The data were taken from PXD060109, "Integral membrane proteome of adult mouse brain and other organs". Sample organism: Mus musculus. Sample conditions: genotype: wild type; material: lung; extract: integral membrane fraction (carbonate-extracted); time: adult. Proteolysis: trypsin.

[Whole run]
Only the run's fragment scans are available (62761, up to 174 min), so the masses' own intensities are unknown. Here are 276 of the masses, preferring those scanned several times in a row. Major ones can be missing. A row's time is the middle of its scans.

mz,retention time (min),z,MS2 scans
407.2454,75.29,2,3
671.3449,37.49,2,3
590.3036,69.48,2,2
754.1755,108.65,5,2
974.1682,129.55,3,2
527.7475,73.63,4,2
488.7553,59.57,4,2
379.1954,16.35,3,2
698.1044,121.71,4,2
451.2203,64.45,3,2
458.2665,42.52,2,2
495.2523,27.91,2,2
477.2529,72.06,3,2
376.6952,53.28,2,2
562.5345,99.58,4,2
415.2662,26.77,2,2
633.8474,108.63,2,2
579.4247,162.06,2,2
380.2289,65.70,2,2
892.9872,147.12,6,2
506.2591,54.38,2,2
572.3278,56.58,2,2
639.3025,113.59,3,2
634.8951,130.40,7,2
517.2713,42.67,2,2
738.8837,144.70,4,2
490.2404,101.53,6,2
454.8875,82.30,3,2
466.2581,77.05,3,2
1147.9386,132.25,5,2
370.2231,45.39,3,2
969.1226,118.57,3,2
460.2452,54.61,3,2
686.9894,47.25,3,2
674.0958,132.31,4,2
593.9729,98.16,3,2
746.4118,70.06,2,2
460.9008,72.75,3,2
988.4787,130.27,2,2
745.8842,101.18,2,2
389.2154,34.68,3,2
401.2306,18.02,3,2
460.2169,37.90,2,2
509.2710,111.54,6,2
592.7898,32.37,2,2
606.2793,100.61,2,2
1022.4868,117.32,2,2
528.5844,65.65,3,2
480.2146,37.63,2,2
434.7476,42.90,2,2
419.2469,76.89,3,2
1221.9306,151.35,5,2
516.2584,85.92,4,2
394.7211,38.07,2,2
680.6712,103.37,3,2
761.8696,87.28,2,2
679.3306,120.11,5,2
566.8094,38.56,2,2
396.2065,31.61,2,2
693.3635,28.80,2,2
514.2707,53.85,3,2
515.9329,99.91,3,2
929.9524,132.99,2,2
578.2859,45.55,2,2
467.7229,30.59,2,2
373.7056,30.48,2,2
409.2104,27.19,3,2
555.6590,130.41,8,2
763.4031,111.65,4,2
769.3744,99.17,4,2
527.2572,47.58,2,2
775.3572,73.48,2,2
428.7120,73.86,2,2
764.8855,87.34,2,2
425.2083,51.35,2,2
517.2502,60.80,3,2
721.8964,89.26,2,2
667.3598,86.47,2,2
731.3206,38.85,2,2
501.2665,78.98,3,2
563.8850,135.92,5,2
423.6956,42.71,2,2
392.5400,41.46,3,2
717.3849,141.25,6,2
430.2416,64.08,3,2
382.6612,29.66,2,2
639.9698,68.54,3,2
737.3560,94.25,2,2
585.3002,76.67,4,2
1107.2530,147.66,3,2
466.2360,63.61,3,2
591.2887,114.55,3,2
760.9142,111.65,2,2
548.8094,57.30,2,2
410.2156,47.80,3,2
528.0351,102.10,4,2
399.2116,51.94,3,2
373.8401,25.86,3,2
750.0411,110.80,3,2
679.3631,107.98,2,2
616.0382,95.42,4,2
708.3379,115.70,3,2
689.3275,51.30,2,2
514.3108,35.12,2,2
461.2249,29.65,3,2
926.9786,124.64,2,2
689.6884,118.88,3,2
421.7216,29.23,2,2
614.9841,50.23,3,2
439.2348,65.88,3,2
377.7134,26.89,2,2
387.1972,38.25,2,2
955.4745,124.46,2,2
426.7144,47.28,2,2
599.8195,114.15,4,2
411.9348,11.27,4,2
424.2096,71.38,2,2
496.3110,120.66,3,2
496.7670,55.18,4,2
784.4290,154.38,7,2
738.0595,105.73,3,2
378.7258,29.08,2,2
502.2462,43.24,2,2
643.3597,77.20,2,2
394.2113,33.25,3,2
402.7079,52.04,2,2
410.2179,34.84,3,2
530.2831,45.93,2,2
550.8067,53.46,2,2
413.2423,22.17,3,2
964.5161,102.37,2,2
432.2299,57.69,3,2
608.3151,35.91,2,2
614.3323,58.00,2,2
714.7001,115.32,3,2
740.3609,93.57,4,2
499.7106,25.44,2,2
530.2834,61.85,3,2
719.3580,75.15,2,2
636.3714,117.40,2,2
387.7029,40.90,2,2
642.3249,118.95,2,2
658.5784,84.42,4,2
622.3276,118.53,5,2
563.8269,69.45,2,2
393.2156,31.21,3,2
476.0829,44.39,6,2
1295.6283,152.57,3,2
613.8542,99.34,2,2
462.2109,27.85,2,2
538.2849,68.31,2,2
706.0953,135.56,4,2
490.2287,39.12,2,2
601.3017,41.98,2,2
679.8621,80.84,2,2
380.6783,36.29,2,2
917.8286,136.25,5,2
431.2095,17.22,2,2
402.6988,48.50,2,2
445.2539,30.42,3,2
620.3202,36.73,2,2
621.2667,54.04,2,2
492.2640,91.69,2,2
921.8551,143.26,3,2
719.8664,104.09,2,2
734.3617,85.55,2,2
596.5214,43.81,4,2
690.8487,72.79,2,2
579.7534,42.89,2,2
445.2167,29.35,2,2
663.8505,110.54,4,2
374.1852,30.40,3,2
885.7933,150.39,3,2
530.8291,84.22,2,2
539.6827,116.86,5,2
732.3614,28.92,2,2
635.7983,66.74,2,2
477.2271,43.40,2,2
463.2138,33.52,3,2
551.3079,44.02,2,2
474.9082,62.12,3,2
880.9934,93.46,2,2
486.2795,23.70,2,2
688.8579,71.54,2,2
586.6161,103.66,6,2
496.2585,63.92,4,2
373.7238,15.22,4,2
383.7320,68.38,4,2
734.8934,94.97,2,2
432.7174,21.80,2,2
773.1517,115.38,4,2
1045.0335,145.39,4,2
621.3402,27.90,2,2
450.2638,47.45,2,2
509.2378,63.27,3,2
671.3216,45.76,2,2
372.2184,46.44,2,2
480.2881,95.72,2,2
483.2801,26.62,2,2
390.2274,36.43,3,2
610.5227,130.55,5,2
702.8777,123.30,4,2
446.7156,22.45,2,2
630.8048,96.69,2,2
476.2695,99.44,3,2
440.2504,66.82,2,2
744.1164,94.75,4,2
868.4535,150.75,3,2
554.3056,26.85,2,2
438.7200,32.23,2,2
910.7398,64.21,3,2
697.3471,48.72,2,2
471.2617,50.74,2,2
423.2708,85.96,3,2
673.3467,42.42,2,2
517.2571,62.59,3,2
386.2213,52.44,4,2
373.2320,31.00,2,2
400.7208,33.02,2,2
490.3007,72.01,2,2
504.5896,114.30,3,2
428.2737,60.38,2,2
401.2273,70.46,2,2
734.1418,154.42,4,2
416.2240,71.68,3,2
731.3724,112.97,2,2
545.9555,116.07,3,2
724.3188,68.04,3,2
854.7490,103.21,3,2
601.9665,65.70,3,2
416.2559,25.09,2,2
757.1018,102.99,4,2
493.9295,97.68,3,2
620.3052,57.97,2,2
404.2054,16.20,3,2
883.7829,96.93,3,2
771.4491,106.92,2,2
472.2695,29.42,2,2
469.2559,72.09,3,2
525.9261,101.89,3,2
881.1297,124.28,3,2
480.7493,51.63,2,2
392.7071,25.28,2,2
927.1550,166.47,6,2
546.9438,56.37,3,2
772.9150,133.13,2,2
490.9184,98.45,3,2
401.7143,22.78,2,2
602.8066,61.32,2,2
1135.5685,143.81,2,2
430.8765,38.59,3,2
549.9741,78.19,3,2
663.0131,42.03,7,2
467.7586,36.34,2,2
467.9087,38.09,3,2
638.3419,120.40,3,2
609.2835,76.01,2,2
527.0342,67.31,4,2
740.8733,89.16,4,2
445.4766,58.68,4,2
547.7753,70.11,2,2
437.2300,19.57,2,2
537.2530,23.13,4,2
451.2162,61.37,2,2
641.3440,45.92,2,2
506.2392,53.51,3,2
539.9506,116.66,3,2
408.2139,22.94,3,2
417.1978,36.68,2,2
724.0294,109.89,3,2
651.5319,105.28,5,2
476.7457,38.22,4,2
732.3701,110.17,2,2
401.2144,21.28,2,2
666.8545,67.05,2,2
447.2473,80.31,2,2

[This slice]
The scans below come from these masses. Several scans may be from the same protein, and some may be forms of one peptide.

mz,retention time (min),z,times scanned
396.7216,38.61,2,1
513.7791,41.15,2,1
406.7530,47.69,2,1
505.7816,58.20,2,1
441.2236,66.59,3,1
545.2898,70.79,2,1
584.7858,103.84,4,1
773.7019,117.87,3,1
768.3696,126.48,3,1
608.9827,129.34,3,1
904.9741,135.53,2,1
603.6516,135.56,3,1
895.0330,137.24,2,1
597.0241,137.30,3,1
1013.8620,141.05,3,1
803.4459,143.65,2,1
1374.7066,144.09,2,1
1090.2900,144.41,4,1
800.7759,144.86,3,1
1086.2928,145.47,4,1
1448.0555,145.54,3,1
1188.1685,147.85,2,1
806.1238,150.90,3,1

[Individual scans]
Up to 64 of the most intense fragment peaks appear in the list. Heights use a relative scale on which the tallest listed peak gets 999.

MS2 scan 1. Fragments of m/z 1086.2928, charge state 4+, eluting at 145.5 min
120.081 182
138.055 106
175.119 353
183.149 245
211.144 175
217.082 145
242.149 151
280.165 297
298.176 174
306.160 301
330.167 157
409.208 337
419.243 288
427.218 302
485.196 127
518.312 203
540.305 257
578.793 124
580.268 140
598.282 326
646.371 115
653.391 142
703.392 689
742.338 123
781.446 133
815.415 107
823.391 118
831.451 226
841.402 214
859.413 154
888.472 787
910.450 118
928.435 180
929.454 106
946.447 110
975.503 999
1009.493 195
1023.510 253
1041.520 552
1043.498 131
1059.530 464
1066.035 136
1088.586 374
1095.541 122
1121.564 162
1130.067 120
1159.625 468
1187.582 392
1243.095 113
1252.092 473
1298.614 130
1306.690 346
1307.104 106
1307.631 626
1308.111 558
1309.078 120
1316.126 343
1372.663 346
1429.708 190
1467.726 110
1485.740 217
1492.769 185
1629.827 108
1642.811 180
Marked peaks: 175.119 = y1 +R | 306.160 = y2 +M | 419.243 = y3 +L | 518.312 = y4 +V | 646.371 = y5 +Q | 703.392 = y6 +G | 831.451 = y7 +Q | 888.472 = y8 +G | 975.503 = y9 +S | 1088.586 = y10 +L | 1159.625 = y11 +A | 1306.690 = y12 +F | 1492.769 = y13 +W | 1629.827 = y14 +H | 815.415 = y14^2 | 1009.493 = y17^2 +C(cam)LD | 1066.035 = y18^2 +L | 1130.067 = y19^2 +Q | 1187.582 = y20^2 +D | 1252.092 = y21^2 +E | 1316.126 = y22^2 +Q | 1372.663 = y23^2 +L | 859.413 = b10 | 946.447 = b11 +S | 1059.530 = b12 +L | 1485.740 = b16 | 1243.095 = y21-H2O^2 | 485.196 = b6-H2O | 598.282 = b7-H2O | 742.338 = b9-H2O | 841.402 = b10-H2O | 928.435 = b11-H2O | 1041.520 = b12-H2O | 1467.726 = b16-H2O | 183.149 = int. LP-CO | 211.144 = int. LP | 217.082 = int. SE | 242.149 = int. LQ | 280.165 = int. SLP-H2O | 298.176 = int. SLP | 330.167 = int. LSE | 427.218 = int. PLSE | 540.305 = int. PLSEL | 653.391 = int. PLSELL | 120.081 = imm(F)
Match: GEGTGTLGSVSLPLSELLQEDQLC(cam)LDHWFALSGQGQVLMR (0.99)
From: Extended synaptotagmin-1 (Esyt1, Q3U7R1)

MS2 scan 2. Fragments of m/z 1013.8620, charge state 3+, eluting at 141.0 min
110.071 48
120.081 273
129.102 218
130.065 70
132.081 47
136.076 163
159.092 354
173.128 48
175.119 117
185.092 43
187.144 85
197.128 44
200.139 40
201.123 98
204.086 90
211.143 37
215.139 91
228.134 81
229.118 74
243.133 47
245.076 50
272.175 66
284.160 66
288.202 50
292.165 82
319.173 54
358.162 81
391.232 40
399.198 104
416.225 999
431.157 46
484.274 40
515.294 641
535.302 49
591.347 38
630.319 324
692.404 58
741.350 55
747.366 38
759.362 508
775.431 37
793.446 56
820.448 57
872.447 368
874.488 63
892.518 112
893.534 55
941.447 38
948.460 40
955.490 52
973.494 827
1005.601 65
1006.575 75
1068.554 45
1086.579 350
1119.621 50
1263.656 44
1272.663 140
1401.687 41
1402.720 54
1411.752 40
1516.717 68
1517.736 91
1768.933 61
Marked peaks: 175.119 = y1 +R | 319.173 = y3 +SG | 416.225 = y4 +P | 515.294 = y5 +V | 630.319 = y6 +D | 759.362 = y7 +E | 872.447 = y8 +L | 973.494 = y9 +T | 1086.579 = y10 +L | 1272.663 = y11 +W | 1401.687 = y12 +E | 1516.717 = y13 +D | 292.165 = b2 +YK | 391.232 = b3 +V | 591.347 = b5 +SL | 692.404 = b6 +T | 793.446 = b7 +T | 892.518 = b8 +V | 1005.601 = b9 +L | 1119.621 = b10 +N | 399.198 = y4-NH3 | 741.350 = y7-H2O | 955.490 = y9-H2O | 1068.554 = y10-H2O | 775.431 = b7-H2O | 874.488 = b8-H2O | 173.128 = int. SL-CO | 185.092 = int. PS | 187.144 = int. LT-CO | 197.128 = int. VP | 200.139 = int. LN-CO | 201.123 = int. SL | 215.139 = int. LT | 228.134 = int. LN | 229.118 = int. LD | 243.133 = int. LE | 245.076 = int. DE | 284.160 = int. VPS | 358.162 = int. LDE | 431.157 = int. DEW | 120.081 = imm(F) | 136.076 = imm(Y) | 159.092 = imm(W)
Match: YKVSLTTVLNSGFLDEWLTLEDVPSGR (0.99)
From: Extended synaptotagmin-1 (Esyt1, Q3U7R1)

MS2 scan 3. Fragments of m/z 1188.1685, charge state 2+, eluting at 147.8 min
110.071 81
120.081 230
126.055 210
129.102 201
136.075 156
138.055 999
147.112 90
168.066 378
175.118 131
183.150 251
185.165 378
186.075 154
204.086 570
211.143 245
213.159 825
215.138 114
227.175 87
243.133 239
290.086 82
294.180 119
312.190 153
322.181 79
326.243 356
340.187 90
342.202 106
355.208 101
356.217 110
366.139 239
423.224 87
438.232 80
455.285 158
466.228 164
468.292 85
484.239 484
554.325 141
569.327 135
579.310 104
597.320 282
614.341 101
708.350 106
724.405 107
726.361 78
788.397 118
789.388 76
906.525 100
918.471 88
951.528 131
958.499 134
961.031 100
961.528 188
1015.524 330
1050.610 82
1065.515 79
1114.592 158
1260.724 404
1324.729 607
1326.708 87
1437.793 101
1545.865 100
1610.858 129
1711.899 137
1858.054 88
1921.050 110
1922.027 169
Marked peaks: 147.112 = y1 +K | 788.397 = y6 | 958.499 = y8 +AV | 1015.524 = y9 +G | 1114.592 = y10 +V | 614.341 = y11^2 +I | 1324.729 = y12 +P | 1921.050 = y18 | 961.031 = y18^2 | 213.159 = b2 +VI | 326.243 = b3 +L | 455.285 = b4 +E | 129.102 = y1-H2O | 724.405 = y6-CH4SO | 951.528 = y9-CH4SO | 1260.724 = y12-CH4SO | 1545.865 = y15-CH4SO | 185.165 = a2 | 294.180 = int. PLT-H2O | 312.190 = int. PLT | 340.187 = int. LEP | 356.217 = int. ILE | 484.239 = int. PLTGD | 597.320 = int. PLTGDL | 120.081 = imm(F) | 961.528 = y18^2+i
Match: VILEPLTGDLPIVGAVSM(ox)FFIK (0.99)
From: Extended synaptotagmin-1 (Esyt1, Q3U7R1)

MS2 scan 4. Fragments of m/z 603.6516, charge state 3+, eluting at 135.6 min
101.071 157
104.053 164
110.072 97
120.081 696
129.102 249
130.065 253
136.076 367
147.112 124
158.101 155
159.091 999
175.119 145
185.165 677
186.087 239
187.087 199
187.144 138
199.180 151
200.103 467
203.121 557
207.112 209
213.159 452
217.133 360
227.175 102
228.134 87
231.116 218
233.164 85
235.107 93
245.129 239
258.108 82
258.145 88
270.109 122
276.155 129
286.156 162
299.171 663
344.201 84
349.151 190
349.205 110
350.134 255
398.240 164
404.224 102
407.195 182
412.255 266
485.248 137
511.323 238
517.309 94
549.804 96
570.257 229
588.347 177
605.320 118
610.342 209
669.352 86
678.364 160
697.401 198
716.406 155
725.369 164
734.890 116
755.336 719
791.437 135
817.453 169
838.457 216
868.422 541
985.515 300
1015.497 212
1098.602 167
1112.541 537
Marked peaks: 147.112 = y1 +K | 276.155 = y2 +E | 407.195 = y3 +M | 570.257 = y4 +Y | 755.336 = y6 +GQ | 868.422 = y7 +L | 1015.497 = y8 +F | 1112.541 = y9 +P | 213.159 = b2 +IV | 412.255 = b4 +AQ | 511.323 = b5 +V | 697.401 = b6 +W | 129.102 = y1-H2O | 258.145 = y2-H2O | 185.165 = a2 | 186.087 = int. GQ | 200.103 = int. AQ | 217.133 = int. PF-CO | 228.134 = int. QV | 245.129 = int. PF | 286.156 = int. VW | 299.171 = int. VAQ | 349.151 = int. GQY | 398.240 = int. VAQV | 485.248 = int. AQVW | 101.071 = imm(Q) | 104.053 = imm(M) | 120.081 = imm(F) | 136.076 = imm(Y) | 159.091 = imm(W)
Match: IVAQVWPFLGQYMEK (0.99)
From: Extended synaptotagmin-1 (Esyt1, Q3U7R1)

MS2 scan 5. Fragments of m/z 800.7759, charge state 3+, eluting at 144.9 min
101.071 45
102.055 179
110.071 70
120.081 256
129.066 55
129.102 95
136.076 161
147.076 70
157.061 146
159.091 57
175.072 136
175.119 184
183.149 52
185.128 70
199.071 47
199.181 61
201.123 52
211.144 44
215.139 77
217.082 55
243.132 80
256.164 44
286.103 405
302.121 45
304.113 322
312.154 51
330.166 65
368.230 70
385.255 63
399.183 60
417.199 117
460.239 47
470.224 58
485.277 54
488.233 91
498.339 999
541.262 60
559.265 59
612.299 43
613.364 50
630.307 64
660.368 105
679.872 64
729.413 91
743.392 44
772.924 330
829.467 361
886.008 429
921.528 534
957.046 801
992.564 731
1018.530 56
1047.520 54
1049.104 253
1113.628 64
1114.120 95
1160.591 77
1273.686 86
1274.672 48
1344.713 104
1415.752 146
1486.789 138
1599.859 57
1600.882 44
Marked peaks: 175.119 = y1 +R | 385.255 = y3 +PL | 498.339 = y4 +L | 613.364 = y5 +D | 485.277 = y8^2 +RAE | 679.872 = y11^2 +FLE | 729.413 = y12^2 +V | 772.924 = y13^2 +S | 829.467 = y14^2 +L | 886.008 = y15^2 +L | 921.528 = y16^2 +A | 957.046 = y17^2 +A | 992.564 = y18^2 +A | 1049.104 = y19^2 +L | 1113.628 = y20^2 +E | 175.072 = b2 +SS | 304.113 = b3 +E | 417.199 = b4 +L | 488.233 = b5 +A | 559.265 = b6 +A | 630.307 = b7 +A | 743.392 = b8 +L | 368.230 = y3-NH3 | 157.061 = b2-H2O | 286.103 = b3-H2O | 399.183 = b4-H2O | 470.224 = b5-H2O | 541.262 = b6-H2O | 612.299 = b7-H2O | 147.076 = a2 | 460.239 = a5 | 183.149 = int. LP-CO | 185.128 = int. LA | 199.071 = int. SE-H2O | 201.123 = int. LS | 211.144 = int. LP | 215.139 = int. EL-CO | 217.082 = int. SE | 243.132 = int. EL | 256.164 = int. LAA | 312.154 = int. SEL-H2O | 330.166 = int. SEL | 102.055 = imm(E) | 120.081 = imm(F) | 1114.120 = y20^2+i
Match: SSELAAALLSVFLERAEDLPLR (0.99)
From: Extended synaptotagmin-1 (Esyt1, Q3U7R1)

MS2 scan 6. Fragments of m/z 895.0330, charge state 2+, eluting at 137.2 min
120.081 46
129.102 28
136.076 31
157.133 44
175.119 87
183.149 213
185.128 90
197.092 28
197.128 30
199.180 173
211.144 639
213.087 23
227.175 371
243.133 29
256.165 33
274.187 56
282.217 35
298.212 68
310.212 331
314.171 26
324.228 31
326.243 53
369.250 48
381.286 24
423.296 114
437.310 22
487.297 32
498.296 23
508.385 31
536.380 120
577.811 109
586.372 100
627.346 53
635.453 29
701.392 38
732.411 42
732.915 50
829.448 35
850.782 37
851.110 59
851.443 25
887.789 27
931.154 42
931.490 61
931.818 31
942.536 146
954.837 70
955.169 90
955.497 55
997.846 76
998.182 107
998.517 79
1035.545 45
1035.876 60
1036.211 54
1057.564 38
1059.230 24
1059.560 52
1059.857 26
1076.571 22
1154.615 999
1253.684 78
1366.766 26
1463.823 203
Marked peaks: 175.119 = y1 +R | 487.297 = y4 +AQL | 586.372 = y5 +V | 701.392 = y6 +D | 829.448 = y7 +Q | 942.536 = y8 +L | 1057.564 = y9 +D | 1154.615 = y10 +P | 577.811 = y10^2 | 1253.684 = y11 +V | 627.346 = y11^2 | 1366.766 = y12 +L | 1463.823 = y13 +P | 732.411 = y13^2 | 227.175 = b2 +LL | 326.243 = b3 +V | 423.296 = b4 +P | 536.380 = b5 +L | 635.453 = b6 +V | 199.180 = a2 | 508.385 = a5 | 183.149 = int. PL-CO | 197.128 = int. VP | 211.144 = int. PL | 213.087 = int. PD | 310.212 = int. LVP | 732.915 = y13^2+i
Match: LLVPLVPDLQDVAQLR (0.99)
From: Extended synaptotagmin-1 (Esyt1, Q3U7R1)

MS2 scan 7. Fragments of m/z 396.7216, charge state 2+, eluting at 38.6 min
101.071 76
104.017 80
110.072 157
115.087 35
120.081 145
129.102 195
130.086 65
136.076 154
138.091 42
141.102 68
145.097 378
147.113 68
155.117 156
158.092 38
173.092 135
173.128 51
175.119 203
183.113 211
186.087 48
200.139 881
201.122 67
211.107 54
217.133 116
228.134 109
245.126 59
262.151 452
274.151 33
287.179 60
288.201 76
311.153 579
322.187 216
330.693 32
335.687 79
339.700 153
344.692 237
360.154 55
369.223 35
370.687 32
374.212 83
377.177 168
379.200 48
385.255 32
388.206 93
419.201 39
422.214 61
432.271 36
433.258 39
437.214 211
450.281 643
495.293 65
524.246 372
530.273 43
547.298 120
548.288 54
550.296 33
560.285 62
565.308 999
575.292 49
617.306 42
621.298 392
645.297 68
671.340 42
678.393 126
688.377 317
Marked peaks: 175.119 = y1 +R | 322.187 = y2 +F | 437.214 = y3 +S(fo) | 565.308 = y4 +K | 228.134 = b3 +VAG | 158.092 = y1-NH3 | 419.201 = y3-H2O | 547.298 = y4-H2O | 548.288 = y4-NH3 | 274.151 = y4-H2O^2 | 200.139 = a3 | 388.206 = precursor-NH3^2 | 120.081 = imm(F)
Match: VAGKS(fo)FR (0.55) / VAGK(fo)SFR (0.10)
From: Extended synaptotagmin-1 (Esyt1, Q3U7R1), if the peptide is right

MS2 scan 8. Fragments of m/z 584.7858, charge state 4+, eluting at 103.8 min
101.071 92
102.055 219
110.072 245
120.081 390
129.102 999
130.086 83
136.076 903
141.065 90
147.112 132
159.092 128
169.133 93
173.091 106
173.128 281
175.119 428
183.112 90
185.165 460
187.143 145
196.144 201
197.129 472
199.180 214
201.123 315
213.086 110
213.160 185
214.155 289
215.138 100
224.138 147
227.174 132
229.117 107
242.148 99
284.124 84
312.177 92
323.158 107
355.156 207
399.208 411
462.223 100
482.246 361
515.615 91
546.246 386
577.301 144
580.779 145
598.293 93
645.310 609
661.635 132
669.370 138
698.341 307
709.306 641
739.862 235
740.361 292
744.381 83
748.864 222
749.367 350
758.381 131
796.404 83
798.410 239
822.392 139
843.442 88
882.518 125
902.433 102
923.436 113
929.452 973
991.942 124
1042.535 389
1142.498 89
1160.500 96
Marked peaks: 175.119 = y1 +R | 312.177 = y2 +H | 399.208 = y3 +S | 546.246 = y4 +M(ox) | 709.306 = y5 +Y | 355.156 = y5^2 | 822.392 = y6 +L | 923.436 = y7 +T | 462.223 = y7^2 | 242.148 = b2 +QL | 482.246 = y4-CH4SO | 645.310 = y5-CH4SO | 323.158 = y5-CH4SO^2 | 224.138 = b2-H2O | 598.293 = b10-H2O^2 | 698.341 = b12-H2O^2 | 748.864 = b13-H2O^2 | 101.071 = a1 | 214.155 = a2 | 102.055 = imm(E) | 110.072 = imm(H) | 136.076 = imm(Y) | 749.367 = b13-H2O^2+i
Match: QLLDDEERITAETLYM(ox)SHR (0.90)
From: Extended synaptotagmin-1 (Esyt1, Q3U7R1)

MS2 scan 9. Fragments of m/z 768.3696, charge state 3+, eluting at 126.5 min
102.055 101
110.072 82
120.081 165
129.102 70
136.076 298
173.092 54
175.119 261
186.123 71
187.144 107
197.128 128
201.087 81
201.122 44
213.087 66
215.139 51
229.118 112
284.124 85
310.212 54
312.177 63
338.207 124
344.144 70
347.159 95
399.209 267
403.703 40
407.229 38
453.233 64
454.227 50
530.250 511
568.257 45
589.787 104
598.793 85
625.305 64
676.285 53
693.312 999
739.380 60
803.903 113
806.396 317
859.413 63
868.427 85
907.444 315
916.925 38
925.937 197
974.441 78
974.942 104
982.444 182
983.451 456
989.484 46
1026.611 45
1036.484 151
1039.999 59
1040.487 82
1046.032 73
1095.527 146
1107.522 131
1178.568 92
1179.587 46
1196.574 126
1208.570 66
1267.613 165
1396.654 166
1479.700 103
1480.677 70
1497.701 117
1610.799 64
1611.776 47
Compared with scan 8, the neutral mass is about 33.03 Da lighter. The peaks in common include scan 8's y1, y2 and y3.
Marked peaks: 175.119 = y1 +R | 312.177 = y2 +H | 399.209 = y3 +S | 530.250 = y4 +M | 693.312 = y5 +Y | 347.159 = y5^2 | 806.396 = y6 +L | 403.703 = y6^2 | 907.444 = y7 +T | 454.227 = y7^2 | 1036.484 = y8 +E | 1107.522 = y9 +A | 1208.570 = y10 +T | 739.380 = y12^2 +RI | 803.903 = y13^2 +E | 868.427 = y14^2 +E | 925.937 = y15^2 +D | 983.451 = y16^2 +D | 1039.999 = y17^2 +L | 338.207 = b3 +(pyro)-QLL | 453.233 = b4 +D | 568.257 = b5 +D | 982.444 = b8 +EER | 1095.527 = b9 +I | 1196.574 = b10 +T | 598.793 = b10^2 | 1267.613 = b11 +A | 1396.654 = b12 +E | 1497.701 = b13 +T | 1610.799 = b14 +L | 676.285 = y5-NH3 | 859.413 = y14-H2O^2 | 916.925 = y15-H2O^2 | 974.441 = y16-H2O^2 | 974.942 = y16-NH3^2 | 1178.568 = b10-H2O | 589.787 = b10-H2O^2 | 625.305 = b11-H2O^2 | 1479.700 = b13-H2O | 1480.677 = b13-NH3 | 197.128 = a2 | 310.212 = a3 | 173.092 = int. TA | 187.144 = int. IT-CO | 201.087 = int. AE | 201.122 = int. LD-CO | 215.139 = int. IT | 229.118 = int. LD | 344.144 = int. LDD | 102.055 = imm(E) | 110.072 = imm(H) | 136.076 = imm(Y)
Match: (pyro)-QLLDDEERITAETLYMSHR (0.99)
From: Extended synaptotagmin-1 (Esyt1, Q3U7R1)

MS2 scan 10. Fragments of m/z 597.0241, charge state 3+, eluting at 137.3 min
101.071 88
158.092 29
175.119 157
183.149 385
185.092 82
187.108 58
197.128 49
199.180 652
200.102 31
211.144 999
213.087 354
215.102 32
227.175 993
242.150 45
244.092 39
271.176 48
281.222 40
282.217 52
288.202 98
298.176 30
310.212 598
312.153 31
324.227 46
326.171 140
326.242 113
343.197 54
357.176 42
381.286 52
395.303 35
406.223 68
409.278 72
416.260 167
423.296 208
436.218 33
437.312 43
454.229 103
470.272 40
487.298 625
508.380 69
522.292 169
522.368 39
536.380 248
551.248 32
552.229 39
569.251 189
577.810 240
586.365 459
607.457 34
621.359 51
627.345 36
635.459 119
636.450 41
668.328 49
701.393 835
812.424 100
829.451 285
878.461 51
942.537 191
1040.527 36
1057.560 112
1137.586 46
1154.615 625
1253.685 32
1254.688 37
Same neutral mass as scan 6, at another charge and at about the same time. Recurring here: that scan's y6, y7, y8, y9, y10, y10^2, y11 and y11^2.
Marked peaks: 175.119 = y1 +R | 288.202 = y2 +L | 416.260 = y3 +Q | 487.298 = y4 +A | 586.365 = y5 +V | 701.393 = y6 +D | 829.451 = y7 +Q | 942.537 = y8 +L | 1057.560 = y9 +D | 1154.615 = y10 +P | 577.810 = y10^2 | 1253.685 = y11 +V | 627.345 = y11^2 | 227.175 = b2 +LL | 326.242 = b3 +V | 423.296 = b4 +P | 536.380 = b5 +L | 158.092 = y1-NH3 | 271.176 = y2-NH3 | 470.272 = y4-NH3 | 812.424 = y7-NH3 | 406.223 = y7-H2O^2 | 1040.527 = y9-NH3 | 1137.586 = y10-NH3 | 199.180 = a2 | 395.303 = a4 | 183.149 = int. PL-CO | 185.092 = int. PD-CO | 187.108 = int. DV-CO | 197.128 = int. VP | 200.102 = int. AQ | 211.144 = int. PL | 213.087 = int. PD | 215.102 = int. DV | 242.150 = int. LQ | 244.092 = int. QD | 310.212 = int. LVP | 312.153 = int. VPD | 326.171 = int. PDL | 357.176 = int. DLQ | 409.278 = int. VPLV | 454.229 = int. PDLQ | 522.292 = int. PLVPD | 668.328 = int. PDLQDV | 101.071 = imm(Q) | 1254.688 = y11+i
Match: LLVPLVPDLQDVAQLR (0.99)
From: Extended synaptotagmin-1 (Esyt1, Q3U7R1)

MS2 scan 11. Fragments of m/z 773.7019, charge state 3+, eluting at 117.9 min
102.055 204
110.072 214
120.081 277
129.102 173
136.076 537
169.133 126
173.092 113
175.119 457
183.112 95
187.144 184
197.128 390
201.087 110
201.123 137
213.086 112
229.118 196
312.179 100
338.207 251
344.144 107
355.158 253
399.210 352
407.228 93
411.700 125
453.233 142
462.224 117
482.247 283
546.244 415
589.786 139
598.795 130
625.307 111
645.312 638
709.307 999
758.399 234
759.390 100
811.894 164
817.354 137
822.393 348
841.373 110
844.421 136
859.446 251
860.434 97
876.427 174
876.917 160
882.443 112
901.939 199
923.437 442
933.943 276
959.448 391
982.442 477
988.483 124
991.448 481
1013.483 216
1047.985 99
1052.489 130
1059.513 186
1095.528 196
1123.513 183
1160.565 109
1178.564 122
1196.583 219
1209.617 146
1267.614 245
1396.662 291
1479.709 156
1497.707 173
Relative to scan 9, this peptide measures about 16.00 Da heavier. The peaks in common include scan 9's b10, b10^2, b11, b12, b13, y1, y2 and y3. Shifted by that mass, divided by the ion's charge: that scan's y4 to 546.244, y5 to 709.307, y5^2 to 355.158, y6 to 822.393, y6^2 to 411.700.
Marked peaks: 175.119 = y1 +R | 312.179 = y2 +H | 399.210 = y3 +S | 546.244 = y4 +M(ox) | 709.307 = y5 +Y | 355.158 = y5^2 | 822.393 = y6 +L | 411.700 = y6^2 | 923.437 = y7 +T | 462.224 = y7^2 | 1052.489 = y8 +E | 1123.513 = y9 +A | 811.894 = y13^2 | 876.427 = y14^2 +E | 933.943 = y15^2 +D | 991.448 = y16^2 +D | 1047.985 = y17^2 +L | 338.207 = b3 +(pyro)-QLL | 453.233 = b4 +D | 982.442 = b8 | 1095.528 = b9 +I | 1196.583 = b10 +T | 598.795 = b10^2 | 1267.614 = b11 +A | 1396.662 = b12 +E | 1497.707 = b13 +T | 482.247 = y4-CH4SO | 645.312 = y5-CH4SO | 758.399 = y6-CH4SO | 859.446 = y7-CH4SO | 988.483 = y8-CH4SO | 1160.565 = y10-CH4SO | 844.421 = y14-CH4SO^2 | 901.939 = y15-CH4SO^2 | 959.448 = y16-CH4SO^2 | 1178.564 = b10-H2O | 589.786 = b10-H2O^2 | 625.307 = b11-H2O^2 | 1479.709 = b13-H2O | 197.128 = a2 | 173.092 = int. TA | 201.087 = int. AE | 201.123 = int. LD-CO | 229.118 = int. LD | 344.144 = int. LDD | 102.055 = imm(E) | 110.072 = imm(H) | 136.076 = imm(Y)
Match: (pyro)-QLLDDEERITAETLYM(ox)SHR (0.99)
From: Extended synaptotagmin-1 (Esyt1, Q3U7R1)

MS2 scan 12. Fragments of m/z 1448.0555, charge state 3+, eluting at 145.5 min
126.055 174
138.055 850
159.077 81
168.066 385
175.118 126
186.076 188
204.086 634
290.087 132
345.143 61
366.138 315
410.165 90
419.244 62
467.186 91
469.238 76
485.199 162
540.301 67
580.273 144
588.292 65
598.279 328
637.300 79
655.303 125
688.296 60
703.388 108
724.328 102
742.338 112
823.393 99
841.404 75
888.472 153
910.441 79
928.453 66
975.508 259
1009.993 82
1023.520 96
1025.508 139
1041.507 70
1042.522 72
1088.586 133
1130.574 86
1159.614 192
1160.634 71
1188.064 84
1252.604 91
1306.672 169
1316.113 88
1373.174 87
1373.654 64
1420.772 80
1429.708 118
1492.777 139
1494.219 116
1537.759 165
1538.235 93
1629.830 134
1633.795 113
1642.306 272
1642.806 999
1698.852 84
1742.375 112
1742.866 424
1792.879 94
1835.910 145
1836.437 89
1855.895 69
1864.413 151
Same neutral mass as scan 1, in a different charge state and at about the same time. The peaks in common include scan 1's y8, y9, y10, y11, y12, y13, y14 and y22^2.
Marked peaks: 175.118 = y1 +R | 419.244 = y3 +LM | 703.388 = y6 +GQV | 888.472 = y8 +GQ | 975.508 = y9 +S | 1088.586 = y10 +L | 1159.614 = y11 +A | 1306.672 = y12 +F | 1492.777 = y13 +W | 1629.830 = y14 +H | 1316.113 = y22^2 | 1642.306 = y28^2 | 1698.852 = y29^2 +L | 1742.375 = y30^2 +S | 345.143 = b4 | 1633.795 = y28-NH3^2 | 485.199 = b6-H2O | 598.279 = b7-H2O | 655.303 = b8-H2O | 742.338 = b9-H2O | 841.404 = b10-H2O | 928.453 = b11-H2O | 1041.507 = b12-H2O | 159.077 = a2 | 540.301 = int. PLSEL | 1642.806 = y28^2+i | 1742.866 = y30^2+i
Match: GEGTGTLGSVSLPLSELLQEDQLC(cam)LDHWFALSGQGQVLMR (0.90)
From: Extended synaptotagmin-1 (Esyt1, Q3U7R1)

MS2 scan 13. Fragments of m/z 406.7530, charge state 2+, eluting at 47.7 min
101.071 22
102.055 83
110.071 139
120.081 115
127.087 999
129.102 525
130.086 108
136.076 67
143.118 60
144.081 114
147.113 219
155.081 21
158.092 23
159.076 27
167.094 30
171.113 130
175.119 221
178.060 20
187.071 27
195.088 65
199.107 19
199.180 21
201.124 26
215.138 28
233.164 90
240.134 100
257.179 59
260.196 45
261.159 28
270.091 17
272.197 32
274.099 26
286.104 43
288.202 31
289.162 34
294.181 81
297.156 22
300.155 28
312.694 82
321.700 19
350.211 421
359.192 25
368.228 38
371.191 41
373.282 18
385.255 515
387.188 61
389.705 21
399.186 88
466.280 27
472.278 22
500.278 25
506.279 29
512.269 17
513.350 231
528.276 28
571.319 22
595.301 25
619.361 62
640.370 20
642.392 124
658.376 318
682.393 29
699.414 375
Marked peaks: 175.119 = y1 +R | 288.202 = y2 +L | 385.255 = y3 +P | 513.350 = y4 +K | 257.179 = y4^2 | 642.392 = y5 +E | 321.700 = y5^2 | 699.414 = y6 +G | 350.211 = y6^2 | 171.113 = b2 +LG | 300.155 = b3 +E | 158.092 = y1-NH3 | 368.228 = y3-NH3 | 312.694 = y5-H2O^2 | 682.393 = y6-NH3 | 143.118 = a2 | 102.055 = imm(E)
Match: LGEKPLR (0.99)
From: Extended synaptotagmin-1 (Esyt1, Q3U7R1)

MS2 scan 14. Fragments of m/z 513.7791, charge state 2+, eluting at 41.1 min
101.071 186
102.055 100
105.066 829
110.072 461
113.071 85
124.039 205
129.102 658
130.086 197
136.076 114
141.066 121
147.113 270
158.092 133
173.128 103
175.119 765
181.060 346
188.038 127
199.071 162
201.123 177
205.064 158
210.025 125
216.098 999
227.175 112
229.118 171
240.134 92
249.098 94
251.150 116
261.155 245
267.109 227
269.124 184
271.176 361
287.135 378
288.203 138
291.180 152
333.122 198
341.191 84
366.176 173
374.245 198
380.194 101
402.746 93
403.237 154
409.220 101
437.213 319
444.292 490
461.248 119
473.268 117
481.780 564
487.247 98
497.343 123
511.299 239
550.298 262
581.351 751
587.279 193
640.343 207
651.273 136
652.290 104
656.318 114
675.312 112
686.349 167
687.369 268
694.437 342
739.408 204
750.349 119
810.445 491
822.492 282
Marked peaks: 175.119 = y1 +R | 288.203 = y2 +L | 444.292 = y4 +GV | 581.351 = y5 +H | 291.180 = y5^2 | 694.437 = y6 +L | 822.492 = y7 +Q | 205.064 = b2 +GM(ox) | 333.122 = b3 +Q | 158.092 = y1-NH3 | 271.176 = y2-NH3 | 403.237 = y7-NH3^2 | 141.066 = b2-CH4SO | 269.124 = b3-CH4SO | 481.780 = precursor-CH4SO^2 | 101.071 = imm(Q) | 110.072 = imm(H)
Match: GM(ox)QLHGVLR (0.99)
From: Extended synaptotagmin-1 (Esyt1, Q3U7R1)

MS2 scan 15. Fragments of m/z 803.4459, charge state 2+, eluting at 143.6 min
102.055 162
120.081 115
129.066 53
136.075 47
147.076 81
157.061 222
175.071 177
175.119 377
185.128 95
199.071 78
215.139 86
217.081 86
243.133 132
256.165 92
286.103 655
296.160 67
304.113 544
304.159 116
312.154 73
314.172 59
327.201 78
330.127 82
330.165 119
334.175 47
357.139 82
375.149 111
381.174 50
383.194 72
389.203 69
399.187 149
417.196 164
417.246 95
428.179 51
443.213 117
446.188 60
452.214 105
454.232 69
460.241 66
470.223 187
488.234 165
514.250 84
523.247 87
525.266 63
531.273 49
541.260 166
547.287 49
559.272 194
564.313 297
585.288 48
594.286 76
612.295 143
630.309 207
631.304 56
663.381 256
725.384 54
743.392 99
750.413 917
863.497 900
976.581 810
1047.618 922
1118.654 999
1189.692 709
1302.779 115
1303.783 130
Against scan 5, the neutral mass is about 794.43 Da lighter. Recurring here: that scan's b2, b3, b4, b5, b6, b7, b8 and y1.
Marked peaks: 175.119 = y1 +R | 304.159 = y2 +E | 417.246 = y3 +L | 564.313 = y4 +F | 663.381 = y5 +V | 750.413 = y6 +S | 863.497 = y7 +L | 976.581 = y8 +L | 1047.618 = y9 +A | 1118.654 = y10 +A | 1189.692 = y11 +A | 1302.779 = y12 +L | 175.071 = b2 +SS | 304.113 = b3 +E | 417.196 = b4 +L | 488.234 = b5 +A | 559.272 = b6 +A | 630.309 = b7 +A | 743.392 = b8 +L | 547.287 = y4-NH3 | 157.061 = b2-H2O | 286.103 = b3-H2O | 399.187 = b4-H2O | 470.223 = b5-H2O | 541.260 = b6-H2O | 612.295 = b7-H2O | 725.384 = b8-H2O | 147.076 = a2 | 389.203 = a4 | 460.241 = a5 | 531.273 = a6 | 185.128 = int. LA | 199.071 = int. SE-H2O | 215.139 = int. EL-CO | 217.081 = int. SE | 243.133 = int. EL | 256.165 = int. LAA | 296.160 = int. ELA-H2O | 312.154 = int. SEL-H2O | 314.172 = int. ELA | 327.201 = int. LAAA | 330.165 = int. SEL | 334.175 = int. SVF | 102.055 = imm(E) | 120.081 = imm(F) | 1303.783 = y12+i
Match: SSELAAALLSVFLER (0.99)
From: Extended synaptotagmin-1 (Esyt1, Q3U7R1)

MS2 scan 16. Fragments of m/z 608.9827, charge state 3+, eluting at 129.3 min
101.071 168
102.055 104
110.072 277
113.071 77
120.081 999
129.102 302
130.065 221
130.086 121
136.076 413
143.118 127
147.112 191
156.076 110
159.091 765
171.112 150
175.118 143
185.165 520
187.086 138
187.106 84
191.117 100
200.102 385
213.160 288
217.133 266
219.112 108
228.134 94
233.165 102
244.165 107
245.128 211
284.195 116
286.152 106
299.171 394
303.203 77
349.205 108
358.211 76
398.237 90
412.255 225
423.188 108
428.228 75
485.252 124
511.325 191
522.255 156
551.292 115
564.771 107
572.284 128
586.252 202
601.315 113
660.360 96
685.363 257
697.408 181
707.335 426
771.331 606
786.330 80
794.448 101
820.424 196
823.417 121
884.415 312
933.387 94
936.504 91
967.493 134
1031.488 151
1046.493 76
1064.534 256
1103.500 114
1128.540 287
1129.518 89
Compared with scan 4, the neutral mass is about 15.99 Da heavier. Shared peaks include that scan's b2, b4, b5, b6 and y1. Moved by the same mass: scan 4's y3 to 423.188, y4 to 586.252, y6 to 771.331, y7 to 884.415, y8 to 1031.488.
Marked peaks: 147.112 = y1 +K | 423.188 = y3 +M(ox)E | 586.252 = y4 +Y | 771.331 = y6 +GQ | 884.415 = y7 +L | 1031.488 = y8 +F | 1128.540 = y9 +P | 564.771 = y9^2 | 707.335 = y11^2 +VW | 213.160 = b2 +IV | 284.195 = b3 +A | 412.255 = b4 +Q | 511.325 = b5 +V | 697.408 = b6 +W | 794.448 = b7 +P | 129.102 = y1-H2O | 130.086 = y1-NH3 | 522.255 = y4-CH4SO | 1064.534 = y9-CH4SO | 185.165 = a2 | 143.118 = int. VA-CO | 171.112 = int. VA | 200.102 = int. AQ | 217.133 = int. PF-CO | 228.134 = int. QV | 245.128 = int. PF | 286.152 = int. VW | 299.171 = int. VAQ | 358.211 = int. PFL | 398.237 = int. VAQV | 485.252 = int. AQVW | 101.071 = imm(Q) | 102.055 = imm(E) | 120.081 = imm(F) | 136.076 = imm(Y) | 159.091 = imm(W)
Match: IVAQVWPFLGQYM(ox)EK (0.99)
From: Extended synaptotagmin-1 (Esyt1, Q3U7R1)

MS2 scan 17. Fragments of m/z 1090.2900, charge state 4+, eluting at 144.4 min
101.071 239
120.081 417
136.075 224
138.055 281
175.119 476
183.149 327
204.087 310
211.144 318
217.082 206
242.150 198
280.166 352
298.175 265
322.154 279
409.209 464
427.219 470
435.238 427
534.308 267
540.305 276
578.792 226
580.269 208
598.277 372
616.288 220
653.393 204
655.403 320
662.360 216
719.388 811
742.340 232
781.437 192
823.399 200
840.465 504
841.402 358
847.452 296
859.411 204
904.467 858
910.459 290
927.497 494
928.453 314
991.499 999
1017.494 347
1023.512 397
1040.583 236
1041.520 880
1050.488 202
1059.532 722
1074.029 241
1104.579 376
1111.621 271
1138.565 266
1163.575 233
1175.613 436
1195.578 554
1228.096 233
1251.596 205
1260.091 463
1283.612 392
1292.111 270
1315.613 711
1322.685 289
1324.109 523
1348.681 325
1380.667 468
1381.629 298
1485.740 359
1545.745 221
Relative to scan 12, the neutral mass is about 15.99 Da heavier. Recurring here: scan 12's y1. Shifted by that mass: scan 12's y3 to 435.238, y6 to 719.388, y8 to 904.467, y9 to 991.499, y10 to 1104.579.
Marked peaks: 175.119 = y1 +R | 322.154 = y2 +M(ox) | 435.238 = y3 +L | 534.308 = y4 +V | 662.360 = y5 +Q | 719.388 = y6 +G | 847.452 = y7 +Q | 904.467 = y8 +G | 991.499 = y9 +S | 1104.579 = y10 +L | 1175.613 = y11 +A | 1322.685 = y12 +F | 1017.494 = y17^2 | 1074.029 = y18^2 +L | 1195.578 = y20^2 +DQ | 1260.091 = y21^2 +E | 1324.109 = y22^2 +Q | 1380.667 = y23^2 +L | 616.288 = b7 | 859.411 = b10 +GSV | 1059.532 = b12 +SL | 1485.740 = b16 | 840.465 = y8-CH4SO | 927.497 = y9-CH4SO | 1040.583 = y10-CH4SO | 1111.621 = y11-CH4SO | 1163.575 = y20-CH4SO^2 | 1228.096 = y21-CH4SO^2 | 1251.596 = y21-NH3^2 | 1315.613 = y22-NH3^2 | 598.277 = b7-H2O | 742.340 = b9-H2O | 841.402 = b10-H2O | 1041.520 = b12-H2O | 1138.565 = b13-H2O | 183.149 = int. LP-CO | 211.144 = int. LP | 217.082 = int. SE | 242.150 = int. LQ | 280.166 = int. SLP-H2O | 298.175 = int. SLP | 427.219 = int. PLSE | 540.305 = int. PLSEL | 101.071 = imm(Q) | 120.081 = imm(F)
Match: GEGTGTLGSVSLPLSELLQEDQLC(cam)LDHWFALSGQGQVLM(ox)R (0.99)
From: Extended synaptotagmin-1 (Esyt1, Q3U7R1)

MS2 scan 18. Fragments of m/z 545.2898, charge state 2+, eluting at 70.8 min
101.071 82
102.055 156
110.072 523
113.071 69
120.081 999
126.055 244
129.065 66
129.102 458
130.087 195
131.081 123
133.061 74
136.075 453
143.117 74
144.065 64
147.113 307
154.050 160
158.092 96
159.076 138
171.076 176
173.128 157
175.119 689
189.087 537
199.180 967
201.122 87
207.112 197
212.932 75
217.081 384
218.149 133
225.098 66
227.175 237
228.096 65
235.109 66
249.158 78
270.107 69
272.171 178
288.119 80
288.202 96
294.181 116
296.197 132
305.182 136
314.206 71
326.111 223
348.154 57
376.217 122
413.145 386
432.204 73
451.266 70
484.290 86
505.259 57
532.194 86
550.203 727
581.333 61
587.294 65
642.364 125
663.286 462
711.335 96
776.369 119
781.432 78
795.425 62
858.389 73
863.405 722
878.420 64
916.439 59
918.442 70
Marked peaks: 175.119 = y1 +R | 326.111 = y2 +C(triox) | 413.145 = y3 +S | 550.203 = y4 +H | 663.286 = y5 +I | 776.369 = y6 +I | 863.405 = y7 +S | 432.204 = y7^2 | 227.175 = b2 +LI | 314.206 = b3 +S | 158.092 = y1-NH3 | 532.194 = y4-H2O | 296.197 = b3-H2O | 199.180 = a2 | 173.128 = int. IS-CO | 201.122 = int. IS | 225.098 = int. HS | 451.266 = int. SIIH | 110.072 = imm(H)
Match: LISIIHSC(triox)R (0.90)
From: Extended synaptotagmin-1 (Esyt1, Q3U7R1)

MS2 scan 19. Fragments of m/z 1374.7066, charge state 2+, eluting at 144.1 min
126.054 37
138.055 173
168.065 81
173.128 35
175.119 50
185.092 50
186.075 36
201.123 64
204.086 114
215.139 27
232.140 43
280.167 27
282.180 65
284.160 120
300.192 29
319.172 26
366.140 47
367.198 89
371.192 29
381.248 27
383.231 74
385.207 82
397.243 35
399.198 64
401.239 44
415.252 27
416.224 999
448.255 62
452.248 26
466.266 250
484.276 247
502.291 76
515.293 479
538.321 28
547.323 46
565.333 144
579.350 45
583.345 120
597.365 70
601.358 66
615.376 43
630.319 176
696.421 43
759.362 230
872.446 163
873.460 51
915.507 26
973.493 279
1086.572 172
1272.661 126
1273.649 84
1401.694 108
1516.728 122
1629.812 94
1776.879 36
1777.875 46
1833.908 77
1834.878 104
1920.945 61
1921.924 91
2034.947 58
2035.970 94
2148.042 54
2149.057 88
Against scan 2, the neutral mass is about 291.17 Da lighter. Recurring here: that scan's y6, y7, y8, y9, y10, y11, y12 and y13. Moved by the same mass: that scan's b6 to 401.239 (b4 here), b7 to 502.291 (b5 here), b8 to 601.358 (b6 here).
Marked peaks: 175.119 = y1 +R | 232.140 = y2 +G | 319.172 = y3 +S | 416.224 = y4 +P | 515.293 = y5 +V | 630.319 = y6 +D | 759.362 = y7 +E | 872.446 = y8 +L | 973.493 = y9 +T | 1086.572 = y10 +L | 1272.661 = y11 +W | 1401.694 = y12 +E | 1516.728 = y13 +D | 1629.812 = y14 +L | 1776.879 = y15 +F | 1833.908 = y16 +G | 1920.945 = y17 +S | 2148.042 = y19 +LN | 300.192 = b3 +VSL | 401.239 = b4 +T | 502.291 = b5 +T | 601.358 = b6 +V | 915.507 = b9 +LNS | 399.198 = y4-NH3 | 282.180 = b3-H2O | 383.231 = b4-H2O | 484.276 = b5-H2O | 583.345 = b6-H2O | 696.421 = b7-H2O | 173.128 = int. SL-CO | 185.092 = int. PS | 201.123 = int. SL | 215.139 = int. LT | 284.160 = int. VPS | 415.252 = int. LTTV | 1777.875 = y15+i | 2149.057 = y19+i
Match: VSLTTVLNSGFLDEWLTLEDVPSGR (0.99)
From: Extended synaptotagmin-1 (Esyt1, Q3U7R1)

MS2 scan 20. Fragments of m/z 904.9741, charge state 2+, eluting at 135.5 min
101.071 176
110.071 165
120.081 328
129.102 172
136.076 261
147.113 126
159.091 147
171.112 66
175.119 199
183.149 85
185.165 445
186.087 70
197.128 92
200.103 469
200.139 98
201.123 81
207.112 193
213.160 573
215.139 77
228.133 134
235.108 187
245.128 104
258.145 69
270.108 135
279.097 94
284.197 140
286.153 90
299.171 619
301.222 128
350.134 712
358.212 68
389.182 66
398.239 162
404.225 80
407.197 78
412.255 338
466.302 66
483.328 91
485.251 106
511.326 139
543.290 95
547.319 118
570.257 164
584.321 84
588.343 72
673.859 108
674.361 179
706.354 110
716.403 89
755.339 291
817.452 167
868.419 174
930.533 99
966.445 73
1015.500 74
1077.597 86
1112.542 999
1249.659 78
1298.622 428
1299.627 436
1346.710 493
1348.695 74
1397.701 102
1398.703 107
Same neutral mass as scan 4, in a different charge state and at about the same time. The peaks in common include scan 4's b5, y1, y3, y4, y6, y7, y8 and y9.
Marked peaks: 147.113 = y1 +K | 407.197 = y3 +ME | 570.257 = y4 +Y | 755.339 = y6 +GQ | 868.419 = y7 +L | 1015.500 = y8 +F | 1112.542 = y9 +P | 1298.622 = y10 +W | 1397.701 = y11 +V | 213.160 = b2 +IV | 284.197 = b3 +A | 412.255 = b4 +Q | 511.326 = b5 +V | 129.102 = y1-H2O | 258.145 = y2-H2O | 389.182 = y3-H2O | 185.165 = a2 | 483.328 = a5 | 171.112 = int. VA | 186.087 = int. GQ | 200.103 = int. AQ | 200.139 = int. QV-CO | 228.133 = int. QV | 245.128 = int. PF | 286.153 = int. VW | 299.171 = int. VAQ | 358.212 = int. PFL | 398.239 = int. VAQV | 485.251 = int. AQVW | 543.290 = int. PFLGQ | 706.354 = int. PFLGQY | 101.071 = imm(Q) | 120.081 = imm(F) | 136.076 = imm(Y) | 159.091 = imm(W) | 1299.627 = y10+i | 1398.703 = y11+i
Match: IVAQVWPFLGQYMEK (0.99)
From: Extended synaptotagmin-1 (Esyt1, Q3U7R1)

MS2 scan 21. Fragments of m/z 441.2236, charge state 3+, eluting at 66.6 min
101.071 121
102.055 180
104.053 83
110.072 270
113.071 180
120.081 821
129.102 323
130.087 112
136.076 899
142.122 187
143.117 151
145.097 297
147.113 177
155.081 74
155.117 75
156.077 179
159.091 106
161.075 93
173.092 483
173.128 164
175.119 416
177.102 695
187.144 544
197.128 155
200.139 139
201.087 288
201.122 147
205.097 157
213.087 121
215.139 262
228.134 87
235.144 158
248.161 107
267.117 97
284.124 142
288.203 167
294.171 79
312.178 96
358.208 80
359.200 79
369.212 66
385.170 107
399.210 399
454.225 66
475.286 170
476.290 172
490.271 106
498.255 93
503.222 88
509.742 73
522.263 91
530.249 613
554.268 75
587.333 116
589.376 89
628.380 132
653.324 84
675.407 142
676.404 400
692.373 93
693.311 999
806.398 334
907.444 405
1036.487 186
Against scan 9, this peptide measures about 981.44 Da lighter. Recurring here: scan 9's y2, y3, y4, y5, y6, y7, y7^2 and y8. Moved by the same mass: scan 9's b10 to 215.139 (b2 here).
Marked peaks: 175.119 = y1 +R | 312.178 = y2 +H | 399.210 = y3 +S | 530.249 = y4 +M | 693.311 = y5 +Y | 806.398 = y6 +L | 907.444 = y7 +T | 454.225 = y7^2 | 1036.487 = y8 +E | 554.268 = y9^2 +A | 215.139 = b2 +IT | 509.742 = y8-H2O^2 | 197.128 = b2-H2O | 498.255 = b5-H2O | 187.144 = a2 | 145.097 = int. TA-CO | 155.081 = int. TA-H2O | 173.092 = int. TA | 201.087 = int. AE | 102.055 = imm(E) | 104.053 = imm(M) | 110.072 = imm(H) | 136.076 = imm(Y)
Match: ITAETLYMSHR (0.99)
From: Extended synaptotagmin-1 (Esyt1, Q3U7R1)

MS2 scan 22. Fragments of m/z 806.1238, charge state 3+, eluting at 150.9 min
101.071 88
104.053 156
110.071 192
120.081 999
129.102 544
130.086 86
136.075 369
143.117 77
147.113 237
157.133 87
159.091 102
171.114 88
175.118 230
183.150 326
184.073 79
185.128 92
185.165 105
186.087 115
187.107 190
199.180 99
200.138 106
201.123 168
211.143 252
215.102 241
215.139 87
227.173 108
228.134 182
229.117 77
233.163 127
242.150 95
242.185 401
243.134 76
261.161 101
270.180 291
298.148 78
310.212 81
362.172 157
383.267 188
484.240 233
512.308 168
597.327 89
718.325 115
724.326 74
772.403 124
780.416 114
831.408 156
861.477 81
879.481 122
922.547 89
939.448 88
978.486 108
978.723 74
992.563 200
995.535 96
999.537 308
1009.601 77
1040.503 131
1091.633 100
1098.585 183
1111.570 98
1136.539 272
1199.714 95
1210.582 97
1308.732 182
Marked peaks: 147.113 = y1 +K | 772.403 = y6 | 999.537 = y9 +GAV | 1098.585 = y10 +V | 1308.732 = y12 +PI | 270.180 = b2 +(cam)-VI | 383.267 = b3 +L | 512.308 = b4 +E | 995.535 = b9 | 130.086 = y1-NH3 | 129.102 = a1 | 242.185 = a2 | 228.134 = int. VGA | 310.212 = int. PIV | 484.240 = int. PLTGD | 104.053 = imm(M) | 120.081 = imm(F)
Match: (cam)-VILEPLTGDLPIVGAVSMFFIK (0.40)
From: Extended synaptotagmin-1 (Esyt1, Q3U7R1), if the peptide is right

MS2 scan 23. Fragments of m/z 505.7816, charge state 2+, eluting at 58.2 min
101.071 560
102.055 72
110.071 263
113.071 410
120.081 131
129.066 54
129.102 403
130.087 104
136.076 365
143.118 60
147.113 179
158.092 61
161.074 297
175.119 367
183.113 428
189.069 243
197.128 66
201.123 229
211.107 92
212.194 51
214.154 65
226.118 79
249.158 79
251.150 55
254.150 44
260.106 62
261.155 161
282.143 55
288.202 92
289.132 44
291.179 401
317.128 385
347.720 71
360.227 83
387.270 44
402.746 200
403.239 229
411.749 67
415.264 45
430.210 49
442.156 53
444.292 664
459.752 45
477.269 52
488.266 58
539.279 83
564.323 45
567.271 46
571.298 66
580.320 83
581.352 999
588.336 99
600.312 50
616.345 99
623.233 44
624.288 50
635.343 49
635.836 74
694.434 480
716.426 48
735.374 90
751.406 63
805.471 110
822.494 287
Relative to scan 14, the neutral mass is about 15.99 Da lighter. Recurring here: scan 14's y1, y2, y4, y5, y5^2, y6 and y7. Shifted by that mass: that scan's b2 to 189.069, b3 to 317.128.
Marked peaks: 175.119 = y1 +R | 288.202 = y2 +L | 387.270 = y3 +V | 444.292 = y4 +G | 581.352 = y5 +H | 291.179 = y5^2 | 694.434 = y6 +L | 347.720 = y6^2 | 822.494 = y7 +Q | 411.749 = y7^2 | 477.269 = y8^2 +M | 189.069 = b2 +GM | 317.128 = b3 +Q | 430.210 = b4 +L | 567.271 = b5 +H | 624.288 = b6 +G | 158.092 = y1-NH3 | 564.323 = y5-NH3 | 805.471 = y7-NH3 | 403.239 = y7-NH3^2 | 161.074 = a2 | 289.132 = a3 | 251.150 = int. LH | 260.106 = int. MQ | 101.071 = imm(Q) | 110.071 = imm(H)
Match: GMQLHGVLR (0.99)
From: Extended synaptotagmin-1 (Esyt1, Q3U7R1)

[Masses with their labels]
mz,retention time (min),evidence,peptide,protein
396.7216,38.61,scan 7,VAGKS(fo)FR (uncertain),"Esyt1, if the peptide is right"
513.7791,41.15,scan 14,GM(ox)QLHGVLR,Esyt1
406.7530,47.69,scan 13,LGEKPLR,Esyt1
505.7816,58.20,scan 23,GMQLHGVLR,Esyt1
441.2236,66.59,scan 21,ITAETLYMSHR,Esyt1
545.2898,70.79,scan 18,LISIIHSC(triox)R,Esyt1
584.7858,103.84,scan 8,QLLDDEERITAETLYM(ox)SHR,Esyt1
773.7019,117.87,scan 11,(pyro)-QLLDDEERITAETLYM(ox)SHR,Esyt1
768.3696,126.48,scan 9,(pyro)-QLLDDEERITAETLYMSHR,Esyt1
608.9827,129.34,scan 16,IVAQVWPFLGQYM(ox)EK,Esyt1
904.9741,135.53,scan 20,IVAQVWPFLGQYMEK,Esyt1
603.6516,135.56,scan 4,IVAQVWPFLGQYMEK,Esyt1
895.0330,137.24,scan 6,LLVPLVPDLQDVAQLR,Esyt1
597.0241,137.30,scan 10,LLVPLVPDLQDVAQLR,Esyt1
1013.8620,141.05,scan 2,YKVSLTTVLNSGFLDEWLTLEDVPSGR,Esyt1
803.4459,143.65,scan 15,SSELAAALLSVFLER,Esyt1
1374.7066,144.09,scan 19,VSLTTVLNSGFLDEWLTLEDVPSGR,Esyt1
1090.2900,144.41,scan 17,GEGTGTLGSVSLPLSELLQEDQLC(cam)LDHWFALSGQGQVLM(ox)R,Esyt1
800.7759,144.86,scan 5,SSELAAALLSVFLERAEDLPLR,Esyt1
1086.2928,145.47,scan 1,GEGTGTLGSVSLPLSELLQEDQLC(cam)LDHWFALSGQGQVLMR,Esyt1
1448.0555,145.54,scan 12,GEGTGTLGSVSLPLSELLQEDQLC(cam)LDHWFALSGQGQVLMR,Esyt1
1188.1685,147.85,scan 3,VILEPLTGDLPIVGAVSM(ox)FFIK,Esyt1
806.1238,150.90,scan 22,(cam)-VILEPLTGDLPIVGAVSMFFIK (only a guess),"Esyt1, if the peptide is right"

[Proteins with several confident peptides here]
- Scans 1, 2, 3, 4, 5, 6, 8, 9, 10, 11, 12, 13, 14, 15, 16, 17, 18, 19, 20, 21 and 23: 13 peptides of Extended synaptotagmin-1 (Esyt1, Q3U7R1). These scans cover residues 97-115, 135-149, 176-182, 226-256, 298-313, 721-747, 779-800, 854-893 and 976-984 of its 1092 residues. Scans 7 and 22 may belong here too.